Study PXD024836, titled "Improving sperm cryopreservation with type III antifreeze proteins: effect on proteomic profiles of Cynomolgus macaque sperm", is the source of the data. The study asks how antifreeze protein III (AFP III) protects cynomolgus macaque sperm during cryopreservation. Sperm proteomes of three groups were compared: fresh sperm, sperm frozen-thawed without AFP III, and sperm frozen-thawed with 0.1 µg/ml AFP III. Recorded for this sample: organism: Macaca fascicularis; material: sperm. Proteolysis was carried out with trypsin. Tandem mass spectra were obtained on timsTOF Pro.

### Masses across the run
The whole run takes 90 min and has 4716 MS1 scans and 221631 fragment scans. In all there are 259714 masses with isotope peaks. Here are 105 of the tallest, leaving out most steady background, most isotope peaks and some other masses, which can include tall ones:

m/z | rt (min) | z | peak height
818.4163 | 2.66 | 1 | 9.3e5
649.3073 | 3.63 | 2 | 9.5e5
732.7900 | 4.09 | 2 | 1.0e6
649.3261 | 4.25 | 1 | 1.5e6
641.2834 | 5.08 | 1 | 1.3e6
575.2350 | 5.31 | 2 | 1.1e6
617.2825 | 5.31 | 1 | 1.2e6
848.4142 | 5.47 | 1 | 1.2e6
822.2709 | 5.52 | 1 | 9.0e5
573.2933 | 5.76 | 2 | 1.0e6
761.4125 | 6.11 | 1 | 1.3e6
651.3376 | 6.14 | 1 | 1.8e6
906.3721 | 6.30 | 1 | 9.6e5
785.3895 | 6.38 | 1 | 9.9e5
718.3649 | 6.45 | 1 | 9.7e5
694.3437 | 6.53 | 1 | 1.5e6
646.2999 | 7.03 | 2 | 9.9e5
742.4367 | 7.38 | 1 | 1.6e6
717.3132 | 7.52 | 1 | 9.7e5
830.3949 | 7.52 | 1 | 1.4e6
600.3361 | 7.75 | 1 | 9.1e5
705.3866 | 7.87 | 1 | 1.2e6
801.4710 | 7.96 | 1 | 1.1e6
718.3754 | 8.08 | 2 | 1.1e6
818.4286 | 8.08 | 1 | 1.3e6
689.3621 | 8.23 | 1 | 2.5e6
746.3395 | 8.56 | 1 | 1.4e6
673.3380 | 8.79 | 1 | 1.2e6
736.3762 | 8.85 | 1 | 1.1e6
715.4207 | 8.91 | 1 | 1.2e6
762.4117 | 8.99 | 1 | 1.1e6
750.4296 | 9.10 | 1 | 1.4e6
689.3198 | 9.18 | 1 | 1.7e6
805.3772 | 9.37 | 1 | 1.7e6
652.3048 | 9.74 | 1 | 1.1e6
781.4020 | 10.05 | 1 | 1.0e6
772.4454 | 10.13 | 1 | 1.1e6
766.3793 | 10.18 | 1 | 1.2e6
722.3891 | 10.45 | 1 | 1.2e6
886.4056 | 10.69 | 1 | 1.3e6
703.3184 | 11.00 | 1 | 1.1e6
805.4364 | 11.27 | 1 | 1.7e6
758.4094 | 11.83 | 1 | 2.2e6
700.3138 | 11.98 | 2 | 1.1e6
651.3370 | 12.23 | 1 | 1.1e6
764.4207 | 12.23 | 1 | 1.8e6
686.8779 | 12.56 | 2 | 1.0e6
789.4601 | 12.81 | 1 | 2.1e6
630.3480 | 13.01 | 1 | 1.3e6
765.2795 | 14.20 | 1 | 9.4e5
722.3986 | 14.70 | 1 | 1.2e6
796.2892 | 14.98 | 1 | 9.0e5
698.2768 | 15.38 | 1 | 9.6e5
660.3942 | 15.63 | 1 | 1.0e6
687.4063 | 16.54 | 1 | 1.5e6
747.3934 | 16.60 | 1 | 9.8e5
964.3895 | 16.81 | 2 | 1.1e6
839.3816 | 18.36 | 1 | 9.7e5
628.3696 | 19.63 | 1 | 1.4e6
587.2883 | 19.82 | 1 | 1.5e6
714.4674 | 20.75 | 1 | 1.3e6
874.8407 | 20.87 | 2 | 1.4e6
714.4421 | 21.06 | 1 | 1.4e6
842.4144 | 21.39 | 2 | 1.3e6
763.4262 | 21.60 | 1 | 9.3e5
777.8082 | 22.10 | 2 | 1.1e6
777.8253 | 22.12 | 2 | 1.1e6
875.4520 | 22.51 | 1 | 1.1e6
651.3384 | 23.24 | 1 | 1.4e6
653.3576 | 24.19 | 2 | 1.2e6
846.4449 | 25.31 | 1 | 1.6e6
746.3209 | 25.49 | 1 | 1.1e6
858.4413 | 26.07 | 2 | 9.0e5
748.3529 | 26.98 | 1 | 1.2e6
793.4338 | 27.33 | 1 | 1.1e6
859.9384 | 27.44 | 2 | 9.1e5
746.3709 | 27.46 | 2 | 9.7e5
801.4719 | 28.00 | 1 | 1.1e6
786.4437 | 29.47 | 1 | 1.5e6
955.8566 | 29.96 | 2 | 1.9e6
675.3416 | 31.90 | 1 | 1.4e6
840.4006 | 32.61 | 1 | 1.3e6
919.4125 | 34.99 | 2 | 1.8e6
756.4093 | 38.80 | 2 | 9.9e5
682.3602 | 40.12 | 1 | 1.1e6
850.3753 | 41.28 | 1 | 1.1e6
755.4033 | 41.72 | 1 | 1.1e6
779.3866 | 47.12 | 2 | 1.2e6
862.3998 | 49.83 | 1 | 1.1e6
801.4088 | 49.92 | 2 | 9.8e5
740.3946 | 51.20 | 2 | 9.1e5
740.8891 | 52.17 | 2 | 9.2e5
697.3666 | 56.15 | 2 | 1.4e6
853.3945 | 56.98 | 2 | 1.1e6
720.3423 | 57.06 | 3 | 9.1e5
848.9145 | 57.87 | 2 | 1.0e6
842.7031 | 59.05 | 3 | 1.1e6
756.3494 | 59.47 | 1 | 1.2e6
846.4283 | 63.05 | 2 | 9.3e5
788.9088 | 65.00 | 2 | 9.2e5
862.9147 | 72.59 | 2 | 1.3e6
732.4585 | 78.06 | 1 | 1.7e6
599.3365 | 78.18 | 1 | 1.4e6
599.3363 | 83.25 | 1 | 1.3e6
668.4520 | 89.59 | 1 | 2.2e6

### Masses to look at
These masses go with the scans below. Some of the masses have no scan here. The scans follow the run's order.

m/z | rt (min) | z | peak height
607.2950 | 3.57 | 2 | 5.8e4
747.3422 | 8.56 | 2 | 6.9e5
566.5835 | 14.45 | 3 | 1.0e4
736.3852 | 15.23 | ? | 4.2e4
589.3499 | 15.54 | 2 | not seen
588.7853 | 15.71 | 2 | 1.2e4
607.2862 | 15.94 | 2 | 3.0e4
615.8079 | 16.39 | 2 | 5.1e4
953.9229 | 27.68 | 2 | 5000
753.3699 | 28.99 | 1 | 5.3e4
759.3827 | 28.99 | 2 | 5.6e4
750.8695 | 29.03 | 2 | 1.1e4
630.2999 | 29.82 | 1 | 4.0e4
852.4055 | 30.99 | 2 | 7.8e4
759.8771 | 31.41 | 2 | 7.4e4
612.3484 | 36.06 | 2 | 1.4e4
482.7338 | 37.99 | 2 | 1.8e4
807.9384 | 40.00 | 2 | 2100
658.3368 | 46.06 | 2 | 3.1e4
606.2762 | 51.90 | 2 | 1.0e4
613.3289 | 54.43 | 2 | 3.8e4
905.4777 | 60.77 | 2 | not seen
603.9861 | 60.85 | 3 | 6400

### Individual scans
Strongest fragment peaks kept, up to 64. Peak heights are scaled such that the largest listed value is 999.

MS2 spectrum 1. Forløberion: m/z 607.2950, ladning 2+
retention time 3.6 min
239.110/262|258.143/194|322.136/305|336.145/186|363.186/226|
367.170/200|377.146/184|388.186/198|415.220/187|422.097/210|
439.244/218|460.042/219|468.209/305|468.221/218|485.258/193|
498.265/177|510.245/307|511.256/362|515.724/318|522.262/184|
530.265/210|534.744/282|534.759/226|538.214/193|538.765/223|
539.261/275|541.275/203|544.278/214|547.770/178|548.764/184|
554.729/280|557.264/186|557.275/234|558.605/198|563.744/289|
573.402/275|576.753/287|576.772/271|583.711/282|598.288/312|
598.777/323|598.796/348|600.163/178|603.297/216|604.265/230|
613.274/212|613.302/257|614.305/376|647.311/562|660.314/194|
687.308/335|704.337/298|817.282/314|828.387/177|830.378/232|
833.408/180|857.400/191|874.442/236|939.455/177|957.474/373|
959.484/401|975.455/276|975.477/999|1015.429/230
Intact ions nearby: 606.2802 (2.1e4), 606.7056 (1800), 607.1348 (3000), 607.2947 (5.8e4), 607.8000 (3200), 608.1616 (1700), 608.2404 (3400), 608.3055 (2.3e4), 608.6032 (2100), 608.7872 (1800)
Peak assignments:
* 239.110 = b2+
* 258.143 = y2-H2O+
* 363.186 = y3+
* 367.170 = internal HTQ
* 468.221 = b4+
* 510.245 = y4+
* 547.770 = y9-H2O++
* 598.288 = p-H2O++
* 598.796 = p-NH3++
* 647.311 = y5+
* 687.308 = b6-NH3+
* 704.337 = b6+
* 833.408 = b7-H2O+
* 857.400 = y7-NH3+
* 874.442 = y7+
* 957.474 = y8-H2O+
* 975.477 = y8+
Peptide candidates:
1. THTQVHFSEK, probability 99%

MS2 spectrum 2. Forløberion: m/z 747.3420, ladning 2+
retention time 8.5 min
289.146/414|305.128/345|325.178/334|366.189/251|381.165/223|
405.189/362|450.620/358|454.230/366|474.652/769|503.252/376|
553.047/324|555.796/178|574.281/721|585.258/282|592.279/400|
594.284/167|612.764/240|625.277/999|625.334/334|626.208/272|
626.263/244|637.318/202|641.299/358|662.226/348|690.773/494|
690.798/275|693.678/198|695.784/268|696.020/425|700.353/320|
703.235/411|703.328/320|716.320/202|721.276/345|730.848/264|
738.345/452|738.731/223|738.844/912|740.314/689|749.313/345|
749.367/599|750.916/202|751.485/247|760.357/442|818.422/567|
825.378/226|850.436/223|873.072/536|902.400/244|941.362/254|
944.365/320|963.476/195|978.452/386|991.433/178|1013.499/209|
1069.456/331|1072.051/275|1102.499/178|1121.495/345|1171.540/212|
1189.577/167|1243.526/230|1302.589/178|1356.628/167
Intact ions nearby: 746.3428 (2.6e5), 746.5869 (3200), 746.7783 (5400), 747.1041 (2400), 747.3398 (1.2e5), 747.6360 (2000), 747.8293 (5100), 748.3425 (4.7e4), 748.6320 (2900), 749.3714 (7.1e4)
Peak assignments:
* 503.252 = y5+
* 574.281 = y6+
* 626.263 = b6-H2O+
* 641.299 = y12-H2O++
* 738.345 = p-H2O++
* 738.844 = p-NH3++
* 850.436 = y8+
* 902.400 = b8-H2O+
* 1013.499 = y9+
* 1102.499 = b10+
* 1171.540 = y11+
* 1243.526 = b12-NH3+
* 1356.628 = y13+
Peptide candidates:
1. HGQGTYLYAE[-18.0106]TGSK, probability 55%
2. HGQGTYLYAET[-18.0106]GSK, probability 15%
3. HGQGTYLYAETGS[-18.0106]K, probability 10%
4. none of these, probability 20%
Same sequence; the site is what is uncertain.

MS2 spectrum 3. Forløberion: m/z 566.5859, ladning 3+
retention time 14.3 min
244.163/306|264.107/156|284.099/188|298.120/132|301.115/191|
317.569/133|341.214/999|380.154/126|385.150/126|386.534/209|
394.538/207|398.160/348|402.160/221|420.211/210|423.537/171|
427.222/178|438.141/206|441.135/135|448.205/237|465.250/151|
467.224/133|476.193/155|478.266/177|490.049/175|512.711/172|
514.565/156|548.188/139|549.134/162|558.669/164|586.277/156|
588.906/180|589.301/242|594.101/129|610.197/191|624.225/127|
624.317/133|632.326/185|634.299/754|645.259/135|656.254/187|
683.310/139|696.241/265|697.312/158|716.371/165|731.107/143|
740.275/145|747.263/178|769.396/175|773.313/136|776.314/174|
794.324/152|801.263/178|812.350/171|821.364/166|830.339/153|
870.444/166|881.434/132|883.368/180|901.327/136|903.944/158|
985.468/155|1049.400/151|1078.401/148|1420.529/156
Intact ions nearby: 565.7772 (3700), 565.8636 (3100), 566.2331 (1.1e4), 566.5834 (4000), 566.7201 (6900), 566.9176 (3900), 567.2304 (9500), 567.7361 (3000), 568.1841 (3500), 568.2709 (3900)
Peak assignments:
* 244.163 = y2+
* 341.214 = y3+
* 380.154 = internal D[-18.0106]PGQ
* 398.160 = internal PGQD
* 402.160 = internal GQDT
* 427.222 = y7-NH3++
* 478.266 = y4+
* 589.301 = y5-NH3+
* 634.299 = y11++
* 696.241 = b7-NH3+
* 769.396 = y6+
* 776.314 = b14++
* 812.350 = y14-NH3++
* 870.444 = y7+
* 985.468 = y8+
Peptide candidates:
1. GEFD[-18.0106]PGQDTYQHPPK, probability 45%
2. GE[-18.0106]FDPGQDTYQHPPK, probability 40%
Same sequence; the site is what is uncertain.

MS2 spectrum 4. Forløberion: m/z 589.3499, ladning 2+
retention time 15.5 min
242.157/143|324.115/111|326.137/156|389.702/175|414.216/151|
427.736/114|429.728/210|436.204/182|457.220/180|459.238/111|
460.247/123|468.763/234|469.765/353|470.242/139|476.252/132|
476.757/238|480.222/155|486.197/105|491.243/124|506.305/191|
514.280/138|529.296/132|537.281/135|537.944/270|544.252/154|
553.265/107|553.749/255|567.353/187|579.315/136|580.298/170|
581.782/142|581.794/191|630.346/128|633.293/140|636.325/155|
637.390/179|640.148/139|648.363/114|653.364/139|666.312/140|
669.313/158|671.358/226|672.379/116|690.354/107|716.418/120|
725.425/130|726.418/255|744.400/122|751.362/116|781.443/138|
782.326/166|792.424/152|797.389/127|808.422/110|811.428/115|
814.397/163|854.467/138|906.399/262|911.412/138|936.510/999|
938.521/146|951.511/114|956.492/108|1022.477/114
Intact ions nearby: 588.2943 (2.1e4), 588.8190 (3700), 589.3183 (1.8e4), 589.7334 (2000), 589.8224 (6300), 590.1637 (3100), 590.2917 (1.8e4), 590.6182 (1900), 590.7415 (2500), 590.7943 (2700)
Peak assignments:
* 460.247 = y9-NH3++
* 468.763 = y9++
* 506.305 = b5-H2O+
* 567.353 = y5+
* 725.425 = y7+
* 781.443 = b8+
* 936.510 = y9+
Peptide candidates:
1. LKPNASVALHK, probability 50%
2. none of these, probability 50%

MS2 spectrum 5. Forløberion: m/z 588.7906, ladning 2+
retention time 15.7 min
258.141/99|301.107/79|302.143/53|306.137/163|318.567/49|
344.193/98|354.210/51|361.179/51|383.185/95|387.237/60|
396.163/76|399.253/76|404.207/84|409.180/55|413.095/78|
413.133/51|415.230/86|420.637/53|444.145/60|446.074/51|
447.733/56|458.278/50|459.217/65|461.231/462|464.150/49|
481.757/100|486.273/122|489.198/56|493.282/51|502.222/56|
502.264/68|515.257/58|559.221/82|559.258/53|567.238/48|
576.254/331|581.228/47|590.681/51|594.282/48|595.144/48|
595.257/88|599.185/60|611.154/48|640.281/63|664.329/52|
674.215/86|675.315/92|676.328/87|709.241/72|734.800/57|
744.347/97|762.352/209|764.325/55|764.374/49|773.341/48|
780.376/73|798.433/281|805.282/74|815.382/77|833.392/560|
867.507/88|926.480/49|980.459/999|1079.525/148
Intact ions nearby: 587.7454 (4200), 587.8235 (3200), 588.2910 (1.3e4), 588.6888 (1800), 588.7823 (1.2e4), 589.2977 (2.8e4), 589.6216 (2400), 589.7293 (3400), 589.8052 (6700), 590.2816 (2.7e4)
Peak assignments:
* 258.141 = y2-H2O+
* 344.193 = b3+
* 387.237 = a4+
* 404.207 = y3+
* 415.230 = b4+
* 461.231 = y4+
* 502.264 = b5+
* 576.254 = y5+
* 744.347 = y7-H2O+
* 762.352 = y7+
* 815.382 = y8-H2O+
* 833.392 = y8+
* 980.459 = y9+
* 1079.525 = y10+
Peptide candidates:
1. PVFASVDGQEK, probability 99%

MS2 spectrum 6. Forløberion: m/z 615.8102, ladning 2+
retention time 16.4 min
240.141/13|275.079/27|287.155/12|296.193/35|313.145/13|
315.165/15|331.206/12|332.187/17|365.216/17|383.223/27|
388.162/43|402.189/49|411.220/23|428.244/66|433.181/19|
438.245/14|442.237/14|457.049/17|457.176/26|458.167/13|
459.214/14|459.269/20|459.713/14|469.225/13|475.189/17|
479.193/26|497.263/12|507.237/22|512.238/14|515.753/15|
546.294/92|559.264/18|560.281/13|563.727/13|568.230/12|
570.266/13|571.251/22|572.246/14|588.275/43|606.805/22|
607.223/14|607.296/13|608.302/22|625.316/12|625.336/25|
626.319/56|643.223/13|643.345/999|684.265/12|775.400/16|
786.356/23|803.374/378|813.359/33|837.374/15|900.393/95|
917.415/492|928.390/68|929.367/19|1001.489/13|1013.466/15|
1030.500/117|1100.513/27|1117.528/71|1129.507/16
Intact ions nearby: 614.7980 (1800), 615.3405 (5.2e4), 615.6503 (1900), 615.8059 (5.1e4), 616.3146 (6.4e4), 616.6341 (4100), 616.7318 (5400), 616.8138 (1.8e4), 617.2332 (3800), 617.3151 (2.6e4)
Peak assignments:
* 275.079 = internal NC[+57.0215]
* 296.193 = b3-H2O+
* 313.145 = internal PSQ
* 315.165 = internal SIN
* 331.206 = y3+
* 388.162 = internal INC[+57.0215]
* 402.189 = y7++
* 411.220 = b4-NH3+
* 428.244 = b4+
* 442.237 = y4-NH3+
* 459.214 = y8++
* 459.713 = y8++ isotope
* 475.189 = internal SINC[+57.0215]
* 507.237 = y9-NH3++
* 515.753 = y9++
* 546.294 = y5+
* 559.264 = y10++
* 560.281 = a5+
* 570.266 = b5-H2O+
* 571.251 = b5-NH3+
* 588.275 = b5+
* 606.805 = p-H2O++
* 607.296 = p-NH3++
* 625.336 = y6-H2O+
* 626.319 = y6-NH3+
* 643.345 = y6+
* 803.374 = y7+
* 900.393 = y8-NH3+
* 917.415 = y8+
* 1013.466 = y9-NH3+
* 1030.500 = y9+
* 1100.513 = y10-NH3+
* 1117.528 = y10+
Peptide candidates:
1. LSINC[+57.0215]PSQGVR, probability 99%

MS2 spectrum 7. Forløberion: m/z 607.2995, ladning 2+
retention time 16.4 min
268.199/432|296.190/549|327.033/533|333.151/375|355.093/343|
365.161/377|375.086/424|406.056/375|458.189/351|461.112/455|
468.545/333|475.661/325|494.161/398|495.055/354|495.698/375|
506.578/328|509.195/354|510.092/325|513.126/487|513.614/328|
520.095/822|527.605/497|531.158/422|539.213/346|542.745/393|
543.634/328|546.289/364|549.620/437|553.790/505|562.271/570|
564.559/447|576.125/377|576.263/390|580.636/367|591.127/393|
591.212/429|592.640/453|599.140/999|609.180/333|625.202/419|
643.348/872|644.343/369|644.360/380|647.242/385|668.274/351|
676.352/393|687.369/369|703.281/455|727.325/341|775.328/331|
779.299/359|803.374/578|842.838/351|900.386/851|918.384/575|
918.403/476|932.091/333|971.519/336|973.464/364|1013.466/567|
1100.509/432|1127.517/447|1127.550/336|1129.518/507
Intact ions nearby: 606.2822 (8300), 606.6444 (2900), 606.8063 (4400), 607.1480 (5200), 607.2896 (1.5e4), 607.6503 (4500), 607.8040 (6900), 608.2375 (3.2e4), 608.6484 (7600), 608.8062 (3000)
Peak assignments:
* 296.190 = b3-H2O+
* 546.289 = y5+
* 643.348 = y6+
* 803.374 = y7+
* 900.386 = y8+
* 1013.466 = y9+
* 1100.509 = y10+
Peptide candidates:
1. LSIN[-17.0265]C[+57.0215]PSQGVR, probability 40%
2. none of these, probability 60%

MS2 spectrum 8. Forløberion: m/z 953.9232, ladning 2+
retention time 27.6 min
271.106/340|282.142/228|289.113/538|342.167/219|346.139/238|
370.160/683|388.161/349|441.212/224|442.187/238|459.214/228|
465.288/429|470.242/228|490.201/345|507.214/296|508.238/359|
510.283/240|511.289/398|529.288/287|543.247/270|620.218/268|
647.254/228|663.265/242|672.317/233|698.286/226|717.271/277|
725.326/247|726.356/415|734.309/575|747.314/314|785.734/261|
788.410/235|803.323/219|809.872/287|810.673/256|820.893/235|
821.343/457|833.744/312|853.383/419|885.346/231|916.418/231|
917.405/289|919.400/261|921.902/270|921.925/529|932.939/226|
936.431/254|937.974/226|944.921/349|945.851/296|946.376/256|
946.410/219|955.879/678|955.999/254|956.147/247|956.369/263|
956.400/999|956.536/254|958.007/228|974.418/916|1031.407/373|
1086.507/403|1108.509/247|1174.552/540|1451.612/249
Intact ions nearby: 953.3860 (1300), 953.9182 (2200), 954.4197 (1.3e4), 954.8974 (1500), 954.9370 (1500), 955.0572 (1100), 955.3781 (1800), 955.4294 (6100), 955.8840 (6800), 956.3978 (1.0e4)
Peak assignments:
* 271.106 = b3-H2O+
* 289.113 = b3+
* 441.212 = b5-H2O+
* 442.187 = b5-NH3+
* 459.214 = b5+
* 510.283 = y4+
* 663.265 = b7+
* 717.271 = b8-NH3+
* 726.356 = y6+
* 734.309 = b8+
* 803.323 = b9-H2O+
* 809.872 = y15++
* 821.343 = b9+
* 853.383 = y16++
* 916.418 = b10-H2O+
* 917.405 = b10-NH3+
* 921.925 = p-CH4SO++
* 944.921 = p-H2O++
* 956.400 = y8-NH3+
* 1086.507 = y9+
Peptide candidates:
1. NSSVAM[+15.9949]GASLSC[+57.0215]SEYSLK, probability 90%

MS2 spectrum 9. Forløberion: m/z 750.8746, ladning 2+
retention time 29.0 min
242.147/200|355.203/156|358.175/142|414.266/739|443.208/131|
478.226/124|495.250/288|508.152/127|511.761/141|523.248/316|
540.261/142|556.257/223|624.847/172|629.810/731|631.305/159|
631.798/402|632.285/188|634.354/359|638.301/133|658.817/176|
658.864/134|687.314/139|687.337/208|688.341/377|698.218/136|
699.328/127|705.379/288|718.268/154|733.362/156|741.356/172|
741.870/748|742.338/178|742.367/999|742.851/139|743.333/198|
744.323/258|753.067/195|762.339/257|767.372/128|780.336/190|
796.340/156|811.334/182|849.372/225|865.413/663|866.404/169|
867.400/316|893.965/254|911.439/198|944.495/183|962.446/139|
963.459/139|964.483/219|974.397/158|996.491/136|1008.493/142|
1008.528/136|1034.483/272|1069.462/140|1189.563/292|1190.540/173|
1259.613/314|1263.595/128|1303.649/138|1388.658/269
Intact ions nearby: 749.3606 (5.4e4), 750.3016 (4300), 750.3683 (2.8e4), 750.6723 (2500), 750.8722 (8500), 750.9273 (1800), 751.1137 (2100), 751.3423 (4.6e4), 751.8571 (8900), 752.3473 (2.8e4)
Peak assignments:
* 242.147 = b2+
* 414.266 = y4+
* 634.354 = y6+
* 705.379 = y7+
* 741.870 = p-H2O++
* 742.367 = p-NH3++
* 849.372 = b8-H2O+
* 865.413 = y8+
* 867.400 = b8+
* 964.483 = y9+
* 1069.462 = b10-H2O+
* 1259.613 = y12+
Peptide candidates:
1. IQPTN[-17.0265]VC[+57.0215]AGYPLGK, probability 35%
2. none of these, probability 65%

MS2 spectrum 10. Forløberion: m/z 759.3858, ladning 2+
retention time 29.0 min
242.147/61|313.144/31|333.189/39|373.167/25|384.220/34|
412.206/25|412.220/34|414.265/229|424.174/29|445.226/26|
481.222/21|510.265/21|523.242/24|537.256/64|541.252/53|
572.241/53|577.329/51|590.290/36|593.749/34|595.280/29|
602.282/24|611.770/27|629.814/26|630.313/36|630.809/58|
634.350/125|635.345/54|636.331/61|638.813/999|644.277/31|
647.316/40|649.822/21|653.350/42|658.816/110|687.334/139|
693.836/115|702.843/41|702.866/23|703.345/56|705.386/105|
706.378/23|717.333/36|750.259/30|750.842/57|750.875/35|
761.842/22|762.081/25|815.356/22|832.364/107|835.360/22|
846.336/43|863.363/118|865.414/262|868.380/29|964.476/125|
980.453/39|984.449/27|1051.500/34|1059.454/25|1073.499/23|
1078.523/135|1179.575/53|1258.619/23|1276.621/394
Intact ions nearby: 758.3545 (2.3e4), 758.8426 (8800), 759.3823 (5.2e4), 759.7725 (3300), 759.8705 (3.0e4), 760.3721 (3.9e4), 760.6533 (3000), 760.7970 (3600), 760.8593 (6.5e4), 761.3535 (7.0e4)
Peak assignments:
* 242.147 = b2+
* 414.265 = y4+
* 537.256 = b5-NH3+
* 572.241 = internal PTNVC[+57.0215]
* 577.329 = y5+
* 590.290 = y11++
* 629.814 = y12-H2O++
* 630.313 = y12-H2O++ isotope
* 634.350 = y6+
* 635.345 = b6-H2O+
* 636.331 = b6-NH3+
* 638.813 = y12++
* 653.350 = b6+
* 693.836 = y13-H2O++
* 702.843 = y13++
* 703.345 = y13++ isotope
* 705.386 = y7+
* 750.875 = p-NH3++
* 865.414 = y8+
* 964.476 = y9+
* 1078.523 = y10+
* 1179.575 = y11+
* 1258.619 = y12-H2O+
* 1276.621 = y12+
Peptide candidates:
1. IQPTNVC[+57.0215]AGYPLGK, probability 99%

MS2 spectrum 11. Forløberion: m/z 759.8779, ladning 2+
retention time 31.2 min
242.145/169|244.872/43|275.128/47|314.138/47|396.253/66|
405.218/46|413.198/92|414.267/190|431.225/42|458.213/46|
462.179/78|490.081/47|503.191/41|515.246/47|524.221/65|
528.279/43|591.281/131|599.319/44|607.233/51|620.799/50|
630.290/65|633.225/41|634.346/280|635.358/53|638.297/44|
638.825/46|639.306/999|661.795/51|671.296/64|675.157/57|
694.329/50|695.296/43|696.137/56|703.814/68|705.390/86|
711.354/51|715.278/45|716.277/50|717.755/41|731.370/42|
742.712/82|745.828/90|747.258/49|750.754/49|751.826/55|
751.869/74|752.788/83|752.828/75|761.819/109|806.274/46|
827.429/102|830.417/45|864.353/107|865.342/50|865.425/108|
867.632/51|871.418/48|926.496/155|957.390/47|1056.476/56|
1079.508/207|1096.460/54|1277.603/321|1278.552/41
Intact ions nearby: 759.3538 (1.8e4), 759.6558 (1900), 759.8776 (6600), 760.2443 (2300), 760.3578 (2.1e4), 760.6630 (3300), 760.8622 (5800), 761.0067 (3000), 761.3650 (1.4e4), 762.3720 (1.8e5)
Against scan 10, this peptide measures about 0.98 Da heavier. The peaks in common include that scan's b2+, y4+, y6+, y7+ and y8+. Moved by the same mass, divided by the ion's charge: that scan's y10+ to 1079.508, y12+ to 1277.603, y12++ to 639.306.
Peak assignments:
* 242.145 = b2+
* 413.198 = internal PTN[+0.9840]V
* 414.267 = y4+
* 431.225 = internal GYPL
* 630.290 = y12-H2O++
* 634.346 = y6+
* 639.306 = y12++
* 694.329 = y13-H2O++
* 705.390 = y7+
* 865.425 = y8+
* 1079.508 = y10+
* 1277.603 = y12+
Peptide candidates:
1. IQPTN[+0.9840]VC[+57.0215]AGYPLGK, probability 90%

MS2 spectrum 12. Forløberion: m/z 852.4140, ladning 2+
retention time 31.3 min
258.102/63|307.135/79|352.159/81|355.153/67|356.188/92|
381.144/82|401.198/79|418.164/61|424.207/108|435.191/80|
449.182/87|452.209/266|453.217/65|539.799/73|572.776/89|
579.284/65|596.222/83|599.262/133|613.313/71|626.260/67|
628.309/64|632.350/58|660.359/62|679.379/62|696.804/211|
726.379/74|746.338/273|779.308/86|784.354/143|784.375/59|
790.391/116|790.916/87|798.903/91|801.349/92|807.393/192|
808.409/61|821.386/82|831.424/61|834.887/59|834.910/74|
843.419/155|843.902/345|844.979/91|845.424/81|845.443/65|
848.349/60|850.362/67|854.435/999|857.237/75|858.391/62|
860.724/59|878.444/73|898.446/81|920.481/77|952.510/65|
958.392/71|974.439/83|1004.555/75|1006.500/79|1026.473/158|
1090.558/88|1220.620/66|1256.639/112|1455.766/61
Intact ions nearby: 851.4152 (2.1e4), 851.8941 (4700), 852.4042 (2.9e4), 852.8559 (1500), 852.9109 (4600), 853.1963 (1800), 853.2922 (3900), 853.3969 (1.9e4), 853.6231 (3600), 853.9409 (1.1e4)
Peak assignments:
* 307.135 = y2+
* 418.164 = y3-NH3+
* 435.191 = y3+
* 660.359 = b6-H2O+
* 696.804 = y11++
* 746.338 = y12++
* 784.375 = y6+
* 807.393 = b7+
* 843.419 = p-H2O++
* 843.902 = p-NH3++
* 920.481 = b8+
* 1026.473 = y8+
Peptide candidates:
1. LVVDNHEISVYQC[+57.0215]K, probability 85%
2. none of these, probability 15%

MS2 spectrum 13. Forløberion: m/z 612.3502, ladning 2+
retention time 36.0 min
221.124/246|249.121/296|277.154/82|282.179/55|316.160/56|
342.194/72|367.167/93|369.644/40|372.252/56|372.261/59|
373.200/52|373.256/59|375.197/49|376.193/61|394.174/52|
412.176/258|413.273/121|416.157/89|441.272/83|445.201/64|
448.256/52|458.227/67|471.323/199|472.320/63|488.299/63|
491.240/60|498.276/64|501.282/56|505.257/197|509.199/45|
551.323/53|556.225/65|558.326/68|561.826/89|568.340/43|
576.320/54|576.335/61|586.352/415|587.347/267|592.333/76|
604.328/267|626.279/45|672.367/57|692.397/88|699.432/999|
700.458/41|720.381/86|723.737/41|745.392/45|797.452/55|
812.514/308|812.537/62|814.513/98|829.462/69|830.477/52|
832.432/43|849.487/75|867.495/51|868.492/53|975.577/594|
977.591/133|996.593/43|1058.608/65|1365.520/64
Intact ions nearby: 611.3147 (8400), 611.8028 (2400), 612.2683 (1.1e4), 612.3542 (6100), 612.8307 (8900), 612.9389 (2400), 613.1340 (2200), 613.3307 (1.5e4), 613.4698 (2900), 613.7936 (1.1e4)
Peak assignments:
* 221.124 = a2+
* 249.121 = b2+
* 277.154 = internal YL
* 372.261 = y3+
* 394.174 = b3-H2O+
* 412.176 = b3+
* 471.323 = y4+
* 488.299 = y8++
* 505.257 = internal YLID
* 561.826 = y9++
* 568.340 = y5-H2O+
* 586.352 = y5+
* 699.432 = y6+
* 812.514 = y7+
* 975.577 = y8+
Peptide candidates:
1. TFYLIDVKPK, probability 99%

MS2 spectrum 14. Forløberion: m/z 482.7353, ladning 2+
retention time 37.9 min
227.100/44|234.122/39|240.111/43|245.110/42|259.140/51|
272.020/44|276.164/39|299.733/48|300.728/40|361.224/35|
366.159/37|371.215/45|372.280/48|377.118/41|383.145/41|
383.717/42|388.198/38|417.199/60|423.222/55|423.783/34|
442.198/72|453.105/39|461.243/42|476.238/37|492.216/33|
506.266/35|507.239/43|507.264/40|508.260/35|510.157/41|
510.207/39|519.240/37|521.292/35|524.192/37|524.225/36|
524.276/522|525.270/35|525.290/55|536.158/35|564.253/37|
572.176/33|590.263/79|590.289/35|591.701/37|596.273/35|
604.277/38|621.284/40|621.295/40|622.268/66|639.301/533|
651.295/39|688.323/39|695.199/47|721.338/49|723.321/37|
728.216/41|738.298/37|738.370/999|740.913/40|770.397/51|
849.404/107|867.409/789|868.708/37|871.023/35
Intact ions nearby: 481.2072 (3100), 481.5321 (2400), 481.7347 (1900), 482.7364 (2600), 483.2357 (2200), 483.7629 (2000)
Peak assignments:
* 227.100 = b2+
* 259.140 = y2-NH3+
* 276.164 = y2+
* 506.266 = y4-H2O+
* 524.225 = b5-H2O+
* 524.276 = y4+
* 621.295 = y5-H2O+
* 639.301 = y5+
* 721.338 = y6-NH3+
* 738.370 = y6+
* 849.404 = y7-H2O+
* 867.409 = y7+
Peptide candidates:
1. PEVDTFTR, probability 99%

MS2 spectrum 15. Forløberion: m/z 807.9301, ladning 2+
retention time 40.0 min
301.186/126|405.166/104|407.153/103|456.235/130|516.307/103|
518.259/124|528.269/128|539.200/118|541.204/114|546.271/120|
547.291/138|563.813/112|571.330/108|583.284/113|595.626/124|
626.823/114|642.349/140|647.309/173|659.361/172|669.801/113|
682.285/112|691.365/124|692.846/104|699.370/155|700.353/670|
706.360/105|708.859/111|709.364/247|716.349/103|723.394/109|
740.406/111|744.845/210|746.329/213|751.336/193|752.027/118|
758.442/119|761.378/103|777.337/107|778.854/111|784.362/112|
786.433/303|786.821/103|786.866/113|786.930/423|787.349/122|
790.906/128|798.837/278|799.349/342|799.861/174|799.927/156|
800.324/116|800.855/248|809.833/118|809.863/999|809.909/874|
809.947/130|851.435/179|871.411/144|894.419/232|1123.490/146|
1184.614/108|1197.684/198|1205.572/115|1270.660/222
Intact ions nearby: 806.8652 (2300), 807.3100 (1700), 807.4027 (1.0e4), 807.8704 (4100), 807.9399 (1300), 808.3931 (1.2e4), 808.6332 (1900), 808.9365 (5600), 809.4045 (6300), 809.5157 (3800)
Peak assignments: no assignments
Peptide candidates: no reliable match

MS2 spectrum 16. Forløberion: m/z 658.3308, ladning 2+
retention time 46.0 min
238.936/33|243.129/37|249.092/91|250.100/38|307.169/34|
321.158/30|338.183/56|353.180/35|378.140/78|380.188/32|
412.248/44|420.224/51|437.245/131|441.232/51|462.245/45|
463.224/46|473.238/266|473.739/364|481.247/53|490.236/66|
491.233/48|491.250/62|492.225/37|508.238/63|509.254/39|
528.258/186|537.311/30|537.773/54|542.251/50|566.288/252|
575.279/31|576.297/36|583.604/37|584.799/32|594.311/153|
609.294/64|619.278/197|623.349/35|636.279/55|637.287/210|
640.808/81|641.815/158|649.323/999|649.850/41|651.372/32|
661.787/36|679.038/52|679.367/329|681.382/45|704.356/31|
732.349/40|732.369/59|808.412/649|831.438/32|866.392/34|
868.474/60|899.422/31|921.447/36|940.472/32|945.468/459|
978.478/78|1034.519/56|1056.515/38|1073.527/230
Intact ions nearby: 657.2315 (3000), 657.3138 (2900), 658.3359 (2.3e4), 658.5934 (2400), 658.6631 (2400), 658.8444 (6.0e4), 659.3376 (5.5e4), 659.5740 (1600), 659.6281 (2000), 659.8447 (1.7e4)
Peak assignments:
* 243.129 = b2+
* 338.183 = y2+
* 353.180 = b3-H2O+
* 380.188 = internal HEI
* 420.224 = y3-NH3+
* 437.245 = y3+
* 473.238 = y7++
* 490.236 = b4-H2O+
* 528.258 = y8-H2O++
* 566.288 = y4+
* 584.799 = y9-H2O++
* 609.294 = a5+
* 619.278 = b5-H2O+
* 637.287 = b5+
* 649.323 = p-H2O++
* 679.367 = y5+
* 808.412 = y6+
* 945.468 = y7+
* 978.478 = b8+
* 1073.527 = y8+
Peptide candidates:
1. ELQHEIEVYR, probability 99%

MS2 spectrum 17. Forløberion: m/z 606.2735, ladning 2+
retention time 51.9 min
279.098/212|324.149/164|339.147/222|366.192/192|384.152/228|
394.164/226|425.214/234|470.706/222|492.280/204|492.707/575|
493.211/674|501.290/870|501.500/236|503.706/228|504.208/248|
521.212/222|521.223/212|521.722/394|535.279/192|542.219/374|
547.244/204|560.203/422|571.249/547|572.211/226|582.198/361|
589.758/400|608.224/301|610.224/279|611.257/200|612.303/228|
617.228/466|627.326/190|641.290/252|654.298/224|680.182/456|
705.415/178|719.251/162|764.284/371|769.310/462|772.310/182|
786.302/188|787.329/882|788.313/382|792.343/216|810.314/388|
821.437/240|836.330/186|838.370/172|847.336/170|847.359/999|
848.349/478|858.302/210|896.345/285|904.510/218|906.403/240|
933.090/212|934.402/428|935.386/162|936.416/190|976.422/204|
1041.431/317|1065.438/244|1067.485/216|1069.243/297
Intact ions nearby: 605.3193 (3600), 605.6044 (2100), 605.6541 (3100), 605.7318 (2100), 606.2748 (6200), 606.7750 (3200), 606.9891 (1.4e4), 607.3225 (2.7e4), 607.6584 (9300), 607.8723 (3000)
Peak assignments:
* 394.164 = b8++
* 425.214 = y3+
* 492.707 = y8++
* 493.211 = y8++ isotope
* 521.223 = y9++
* 654.298 = b7-H2O+
* 769.310 = b8-H2O+
* 772.310 = y6-H2O+
* 787.329 = b8+
* 847.359 = y7+
* 906.403 = a9+
* 934.402 = b9+
* 1041.431 = y9+
* 1065.438 = b10+
Peptide candidates:
1. AVGHGSYDFMK, probability 99%

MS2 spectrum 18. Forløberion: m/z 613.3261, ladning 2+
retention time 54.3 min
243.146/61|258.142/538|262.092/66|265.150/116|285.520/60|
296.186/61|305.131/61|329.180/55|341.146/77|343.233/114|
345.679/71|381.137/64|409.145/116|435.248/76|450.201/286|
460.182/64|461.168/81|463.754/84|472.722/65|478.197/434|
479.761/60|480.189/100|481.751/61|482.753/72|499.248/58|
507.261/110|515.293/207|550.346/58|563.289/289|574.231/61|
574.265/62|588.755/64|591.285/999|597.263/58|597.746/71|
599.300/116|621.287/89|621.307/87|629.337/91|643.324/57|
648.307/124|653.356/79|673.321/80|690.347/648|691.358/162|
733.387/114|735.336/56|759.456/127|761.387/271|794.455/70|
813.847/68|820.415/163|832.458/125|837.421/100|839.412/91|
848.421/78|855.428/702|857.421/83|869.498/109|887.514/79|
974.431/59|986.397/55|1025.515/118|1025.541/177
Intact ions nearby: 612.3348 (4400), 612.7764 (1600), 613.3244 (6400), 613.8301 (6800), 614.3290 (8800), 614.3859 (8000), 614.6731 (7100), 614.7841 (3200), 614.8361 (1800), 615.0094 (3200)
Peak assignments:
* 258.142 = b3+
* 265.150 = y2+
* 341.146 = internal PEN
* 478.197 = internal PENH
* 515.293 = y4+
* 591.285 = internal PENHI
* 629.337 = y5+
* 690.347 = internal PENHIV
* 837.421 = y7-H2O+
* 848.421 = b8+
* 855.428 = y7+
* 1025.541 = y9+
Peptide candidates:
1. SLGLPENHIVF, probability 99%

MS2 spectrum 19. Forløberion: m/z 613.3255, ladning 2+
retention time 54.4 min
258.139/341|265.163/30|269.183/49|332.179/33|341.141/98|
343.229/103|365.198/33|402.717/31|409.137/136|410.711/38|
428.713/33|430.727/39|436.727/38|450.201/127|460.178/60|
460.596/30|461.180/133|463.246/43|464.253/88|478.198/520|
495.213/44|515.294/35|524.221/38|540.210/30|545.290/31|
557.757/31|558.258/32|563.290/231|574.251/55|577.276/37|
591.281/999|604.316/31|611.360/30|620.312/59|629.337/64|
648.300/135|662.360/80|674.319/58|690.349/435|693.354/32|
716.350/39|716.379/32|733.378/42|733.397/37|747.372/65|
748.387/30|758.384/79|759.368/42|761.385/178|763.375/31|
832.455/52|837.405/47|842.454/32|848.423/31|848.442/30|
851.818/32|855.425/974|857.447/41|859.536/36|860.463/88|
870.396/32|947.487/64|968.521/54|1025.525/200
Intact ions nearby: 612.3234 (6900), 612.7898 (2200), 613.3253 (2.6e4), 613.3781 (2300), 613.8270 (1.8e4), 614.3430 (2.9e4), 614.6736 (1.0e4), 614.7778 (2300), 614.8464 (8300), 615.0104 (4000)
Same precursor as scan 18 and at about the same time. Shared peaks include scan 18's b3+, b8+, y4+, y5+, y7+ and y9+.
Peak assignments:
* 258.139 = b3+
* 341.141 = internal PEN
* 478.198 = internal PENH
* 515.294 = y4+
* 591.281 = internal PENHI
* 604.316 = p-H2O++
* 629.337 = y5+
* 690.349 = internal PENHIV
* 693.354 = b7-H2O+
* 758.384 = y6+
* 837.405 = y7-H2O+
* 848.423 = b8+
* 855.425 = y7+
* 968.521 = y8+
* 1025.525 = y9+
Peptide candidates:
1. SLGLPENHIVF, probability 99%

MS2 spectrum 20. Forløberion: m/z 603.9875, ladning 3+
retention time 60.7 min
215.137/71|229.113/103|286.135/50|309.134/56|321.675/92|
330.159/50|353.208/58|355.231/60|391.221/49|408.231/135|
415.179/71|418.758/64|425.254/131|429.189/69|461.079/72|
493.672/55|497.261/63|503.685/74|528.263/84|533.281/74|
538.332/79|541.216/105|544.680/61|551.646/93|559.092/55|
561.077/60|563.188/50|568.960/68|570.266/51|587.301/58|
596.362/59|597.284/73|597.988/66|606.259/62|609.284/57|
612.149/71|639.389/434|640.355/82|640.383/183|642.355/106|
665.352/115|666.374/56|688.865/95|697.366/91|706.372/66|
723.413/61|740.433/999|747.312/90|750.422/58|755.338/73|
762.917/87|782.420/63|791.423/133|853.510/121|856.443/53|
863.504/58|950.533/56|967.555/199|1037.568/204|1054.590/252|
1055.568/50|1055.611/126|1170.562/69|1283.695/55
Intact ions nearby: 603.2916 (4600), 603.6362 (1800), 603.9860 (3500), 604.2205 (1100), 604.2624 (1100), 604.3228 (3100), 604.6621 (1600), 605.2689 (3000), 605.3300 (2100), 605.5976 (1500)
Peak assignments:
* 215.137 = internal LT
* 229.113 = b2+
* 286.135 = b3+
* 408.231 = y3-NH3+
* 415.179 = internal GLED
* 418.758 = y7-NH3++
* 425.254 = y3+
* 429.189 = internal EGLE
* 528.263 = b5+
* 538.332 = y4+
* 597.988 = p-H2O+++
* 639.389 = y5+
* 697.366 = y12-H2O++
* 706.372 = y12++
* 723.413 = y6-NH3+
* 740.433 = y6+
* 762.917 = y13++
* 782.420 = y14-H2O++
* 791.423 = y14++
* 853.510 = y7+
* 950.533 = y8-NH3+
* 967.555 = y8+
* 1037.568 = y9-NH3+
* 1054.590 = y9+
Peptide candidates:
1. VEGLEDLSNLTTLHLR, probability 99%

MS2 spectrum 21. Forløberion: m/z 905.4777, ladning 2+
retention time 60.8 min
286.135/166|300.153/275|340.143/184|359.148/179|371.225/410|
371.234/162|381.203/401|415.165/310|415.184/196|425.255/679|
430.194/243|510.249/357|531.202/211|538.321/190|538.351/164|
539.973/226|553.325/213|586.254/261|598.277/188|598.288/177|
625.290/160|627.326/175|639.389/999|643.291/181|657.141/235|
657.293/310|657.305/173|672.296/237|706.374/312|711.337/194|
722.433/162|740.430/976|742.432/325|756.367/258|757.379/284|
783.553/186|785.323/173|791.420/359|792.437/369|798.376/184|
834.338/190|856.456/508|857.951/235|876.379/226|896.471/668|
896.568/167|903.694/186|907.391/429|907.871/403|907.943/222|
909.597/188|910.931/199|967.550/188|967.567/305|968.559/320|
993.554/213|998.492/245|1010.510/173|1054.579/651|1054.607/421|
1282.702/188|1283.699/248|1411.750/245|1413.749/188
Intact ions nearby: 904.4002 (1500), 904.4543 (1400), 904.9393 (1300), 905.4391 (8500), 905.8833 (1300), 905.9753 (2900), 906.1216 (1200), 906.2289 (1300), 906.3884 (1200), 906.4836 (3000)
Same neutral mass as scan 20, at another charge and at about the same time. The peaks in common include scan 20's b3+, y3+, y5+, y6+, y8+, y9+, y12++ and y14++.
Peak assignments:
* 286.135 = b3+
* 300.153 = internal EGL
* 425.255 = y3+
* 510.249 = b5-H2O+
* 538.351 = y4+
* 625.290 = b6-H2O+
* 639.389 = y5+
* 643.291 = b6+
* 706.374 = y12++
* 722.433 = y6-H2O+
* 740.430 = y6+
* 756.367 = b7+
* 791.420 = y14++
* 896.471 = p-H2O++
* 967.567 = y8+
* 1054.607 = y9+
* 1282.702 = y11+
* 1283.699 = y11+ isotope
* 1411.750 = y12+
Peptide candidates:
1. VEGLEDLSNLTTLHLR, probability 99%

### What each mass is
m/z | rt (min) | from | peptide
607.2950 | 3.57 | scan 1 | THTQVHFSEK
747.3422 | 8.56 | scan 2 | HGQGTYLYAE[-18.0106]TGSK (site uncertain)
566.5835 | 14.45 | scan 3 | GEFD[-18.0106]PGQDTYQHPPK (site uncertain)
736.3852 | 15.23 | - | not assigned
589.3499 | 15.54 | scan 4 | LKPNASVALHK (uncertain)
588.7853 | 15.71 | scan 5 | PVFASVDGQEK
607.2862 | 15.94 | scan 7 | LSIN[-17.0265]C[+57.0215]PSQGVR (only a guess)
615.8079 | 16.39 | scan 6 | LSINC[+57.0215]PSQGVR
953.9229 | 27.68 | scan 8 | NSSVAM[+15.9949]GASLSC[+57.0215]SEYSLK
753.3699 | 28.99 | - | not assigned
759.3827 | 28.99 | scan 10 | IQPTNVC[+57.0215]AGYPLGK
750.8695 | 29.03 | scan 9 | IQPTN[-17.0265]VC[+57.0215]AGYPLGK (only a guess)
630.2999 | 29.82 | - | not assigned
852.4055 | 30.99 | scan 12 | LVVDNHEISVYQC[+57.0215]K
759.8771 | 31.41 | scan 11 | IQPTN[+0.9840]VC[+57.0215]AGYPLGK
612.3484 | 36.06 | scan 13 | TFYLIDVKPK
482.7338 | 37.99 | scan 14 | PEVDTFTR
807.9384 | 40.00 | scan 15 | not assigned
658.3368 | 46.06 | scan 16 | ELQHEIEVYR
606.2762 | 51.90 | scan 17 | AVGHGSYDFMK
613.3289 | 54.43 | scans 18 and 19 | SLGLPENHIVF
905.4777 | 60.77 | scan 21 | VEGLEDLSNLTTLHLR
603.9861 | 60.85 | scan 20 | VEGLEDLSNLTTLHLR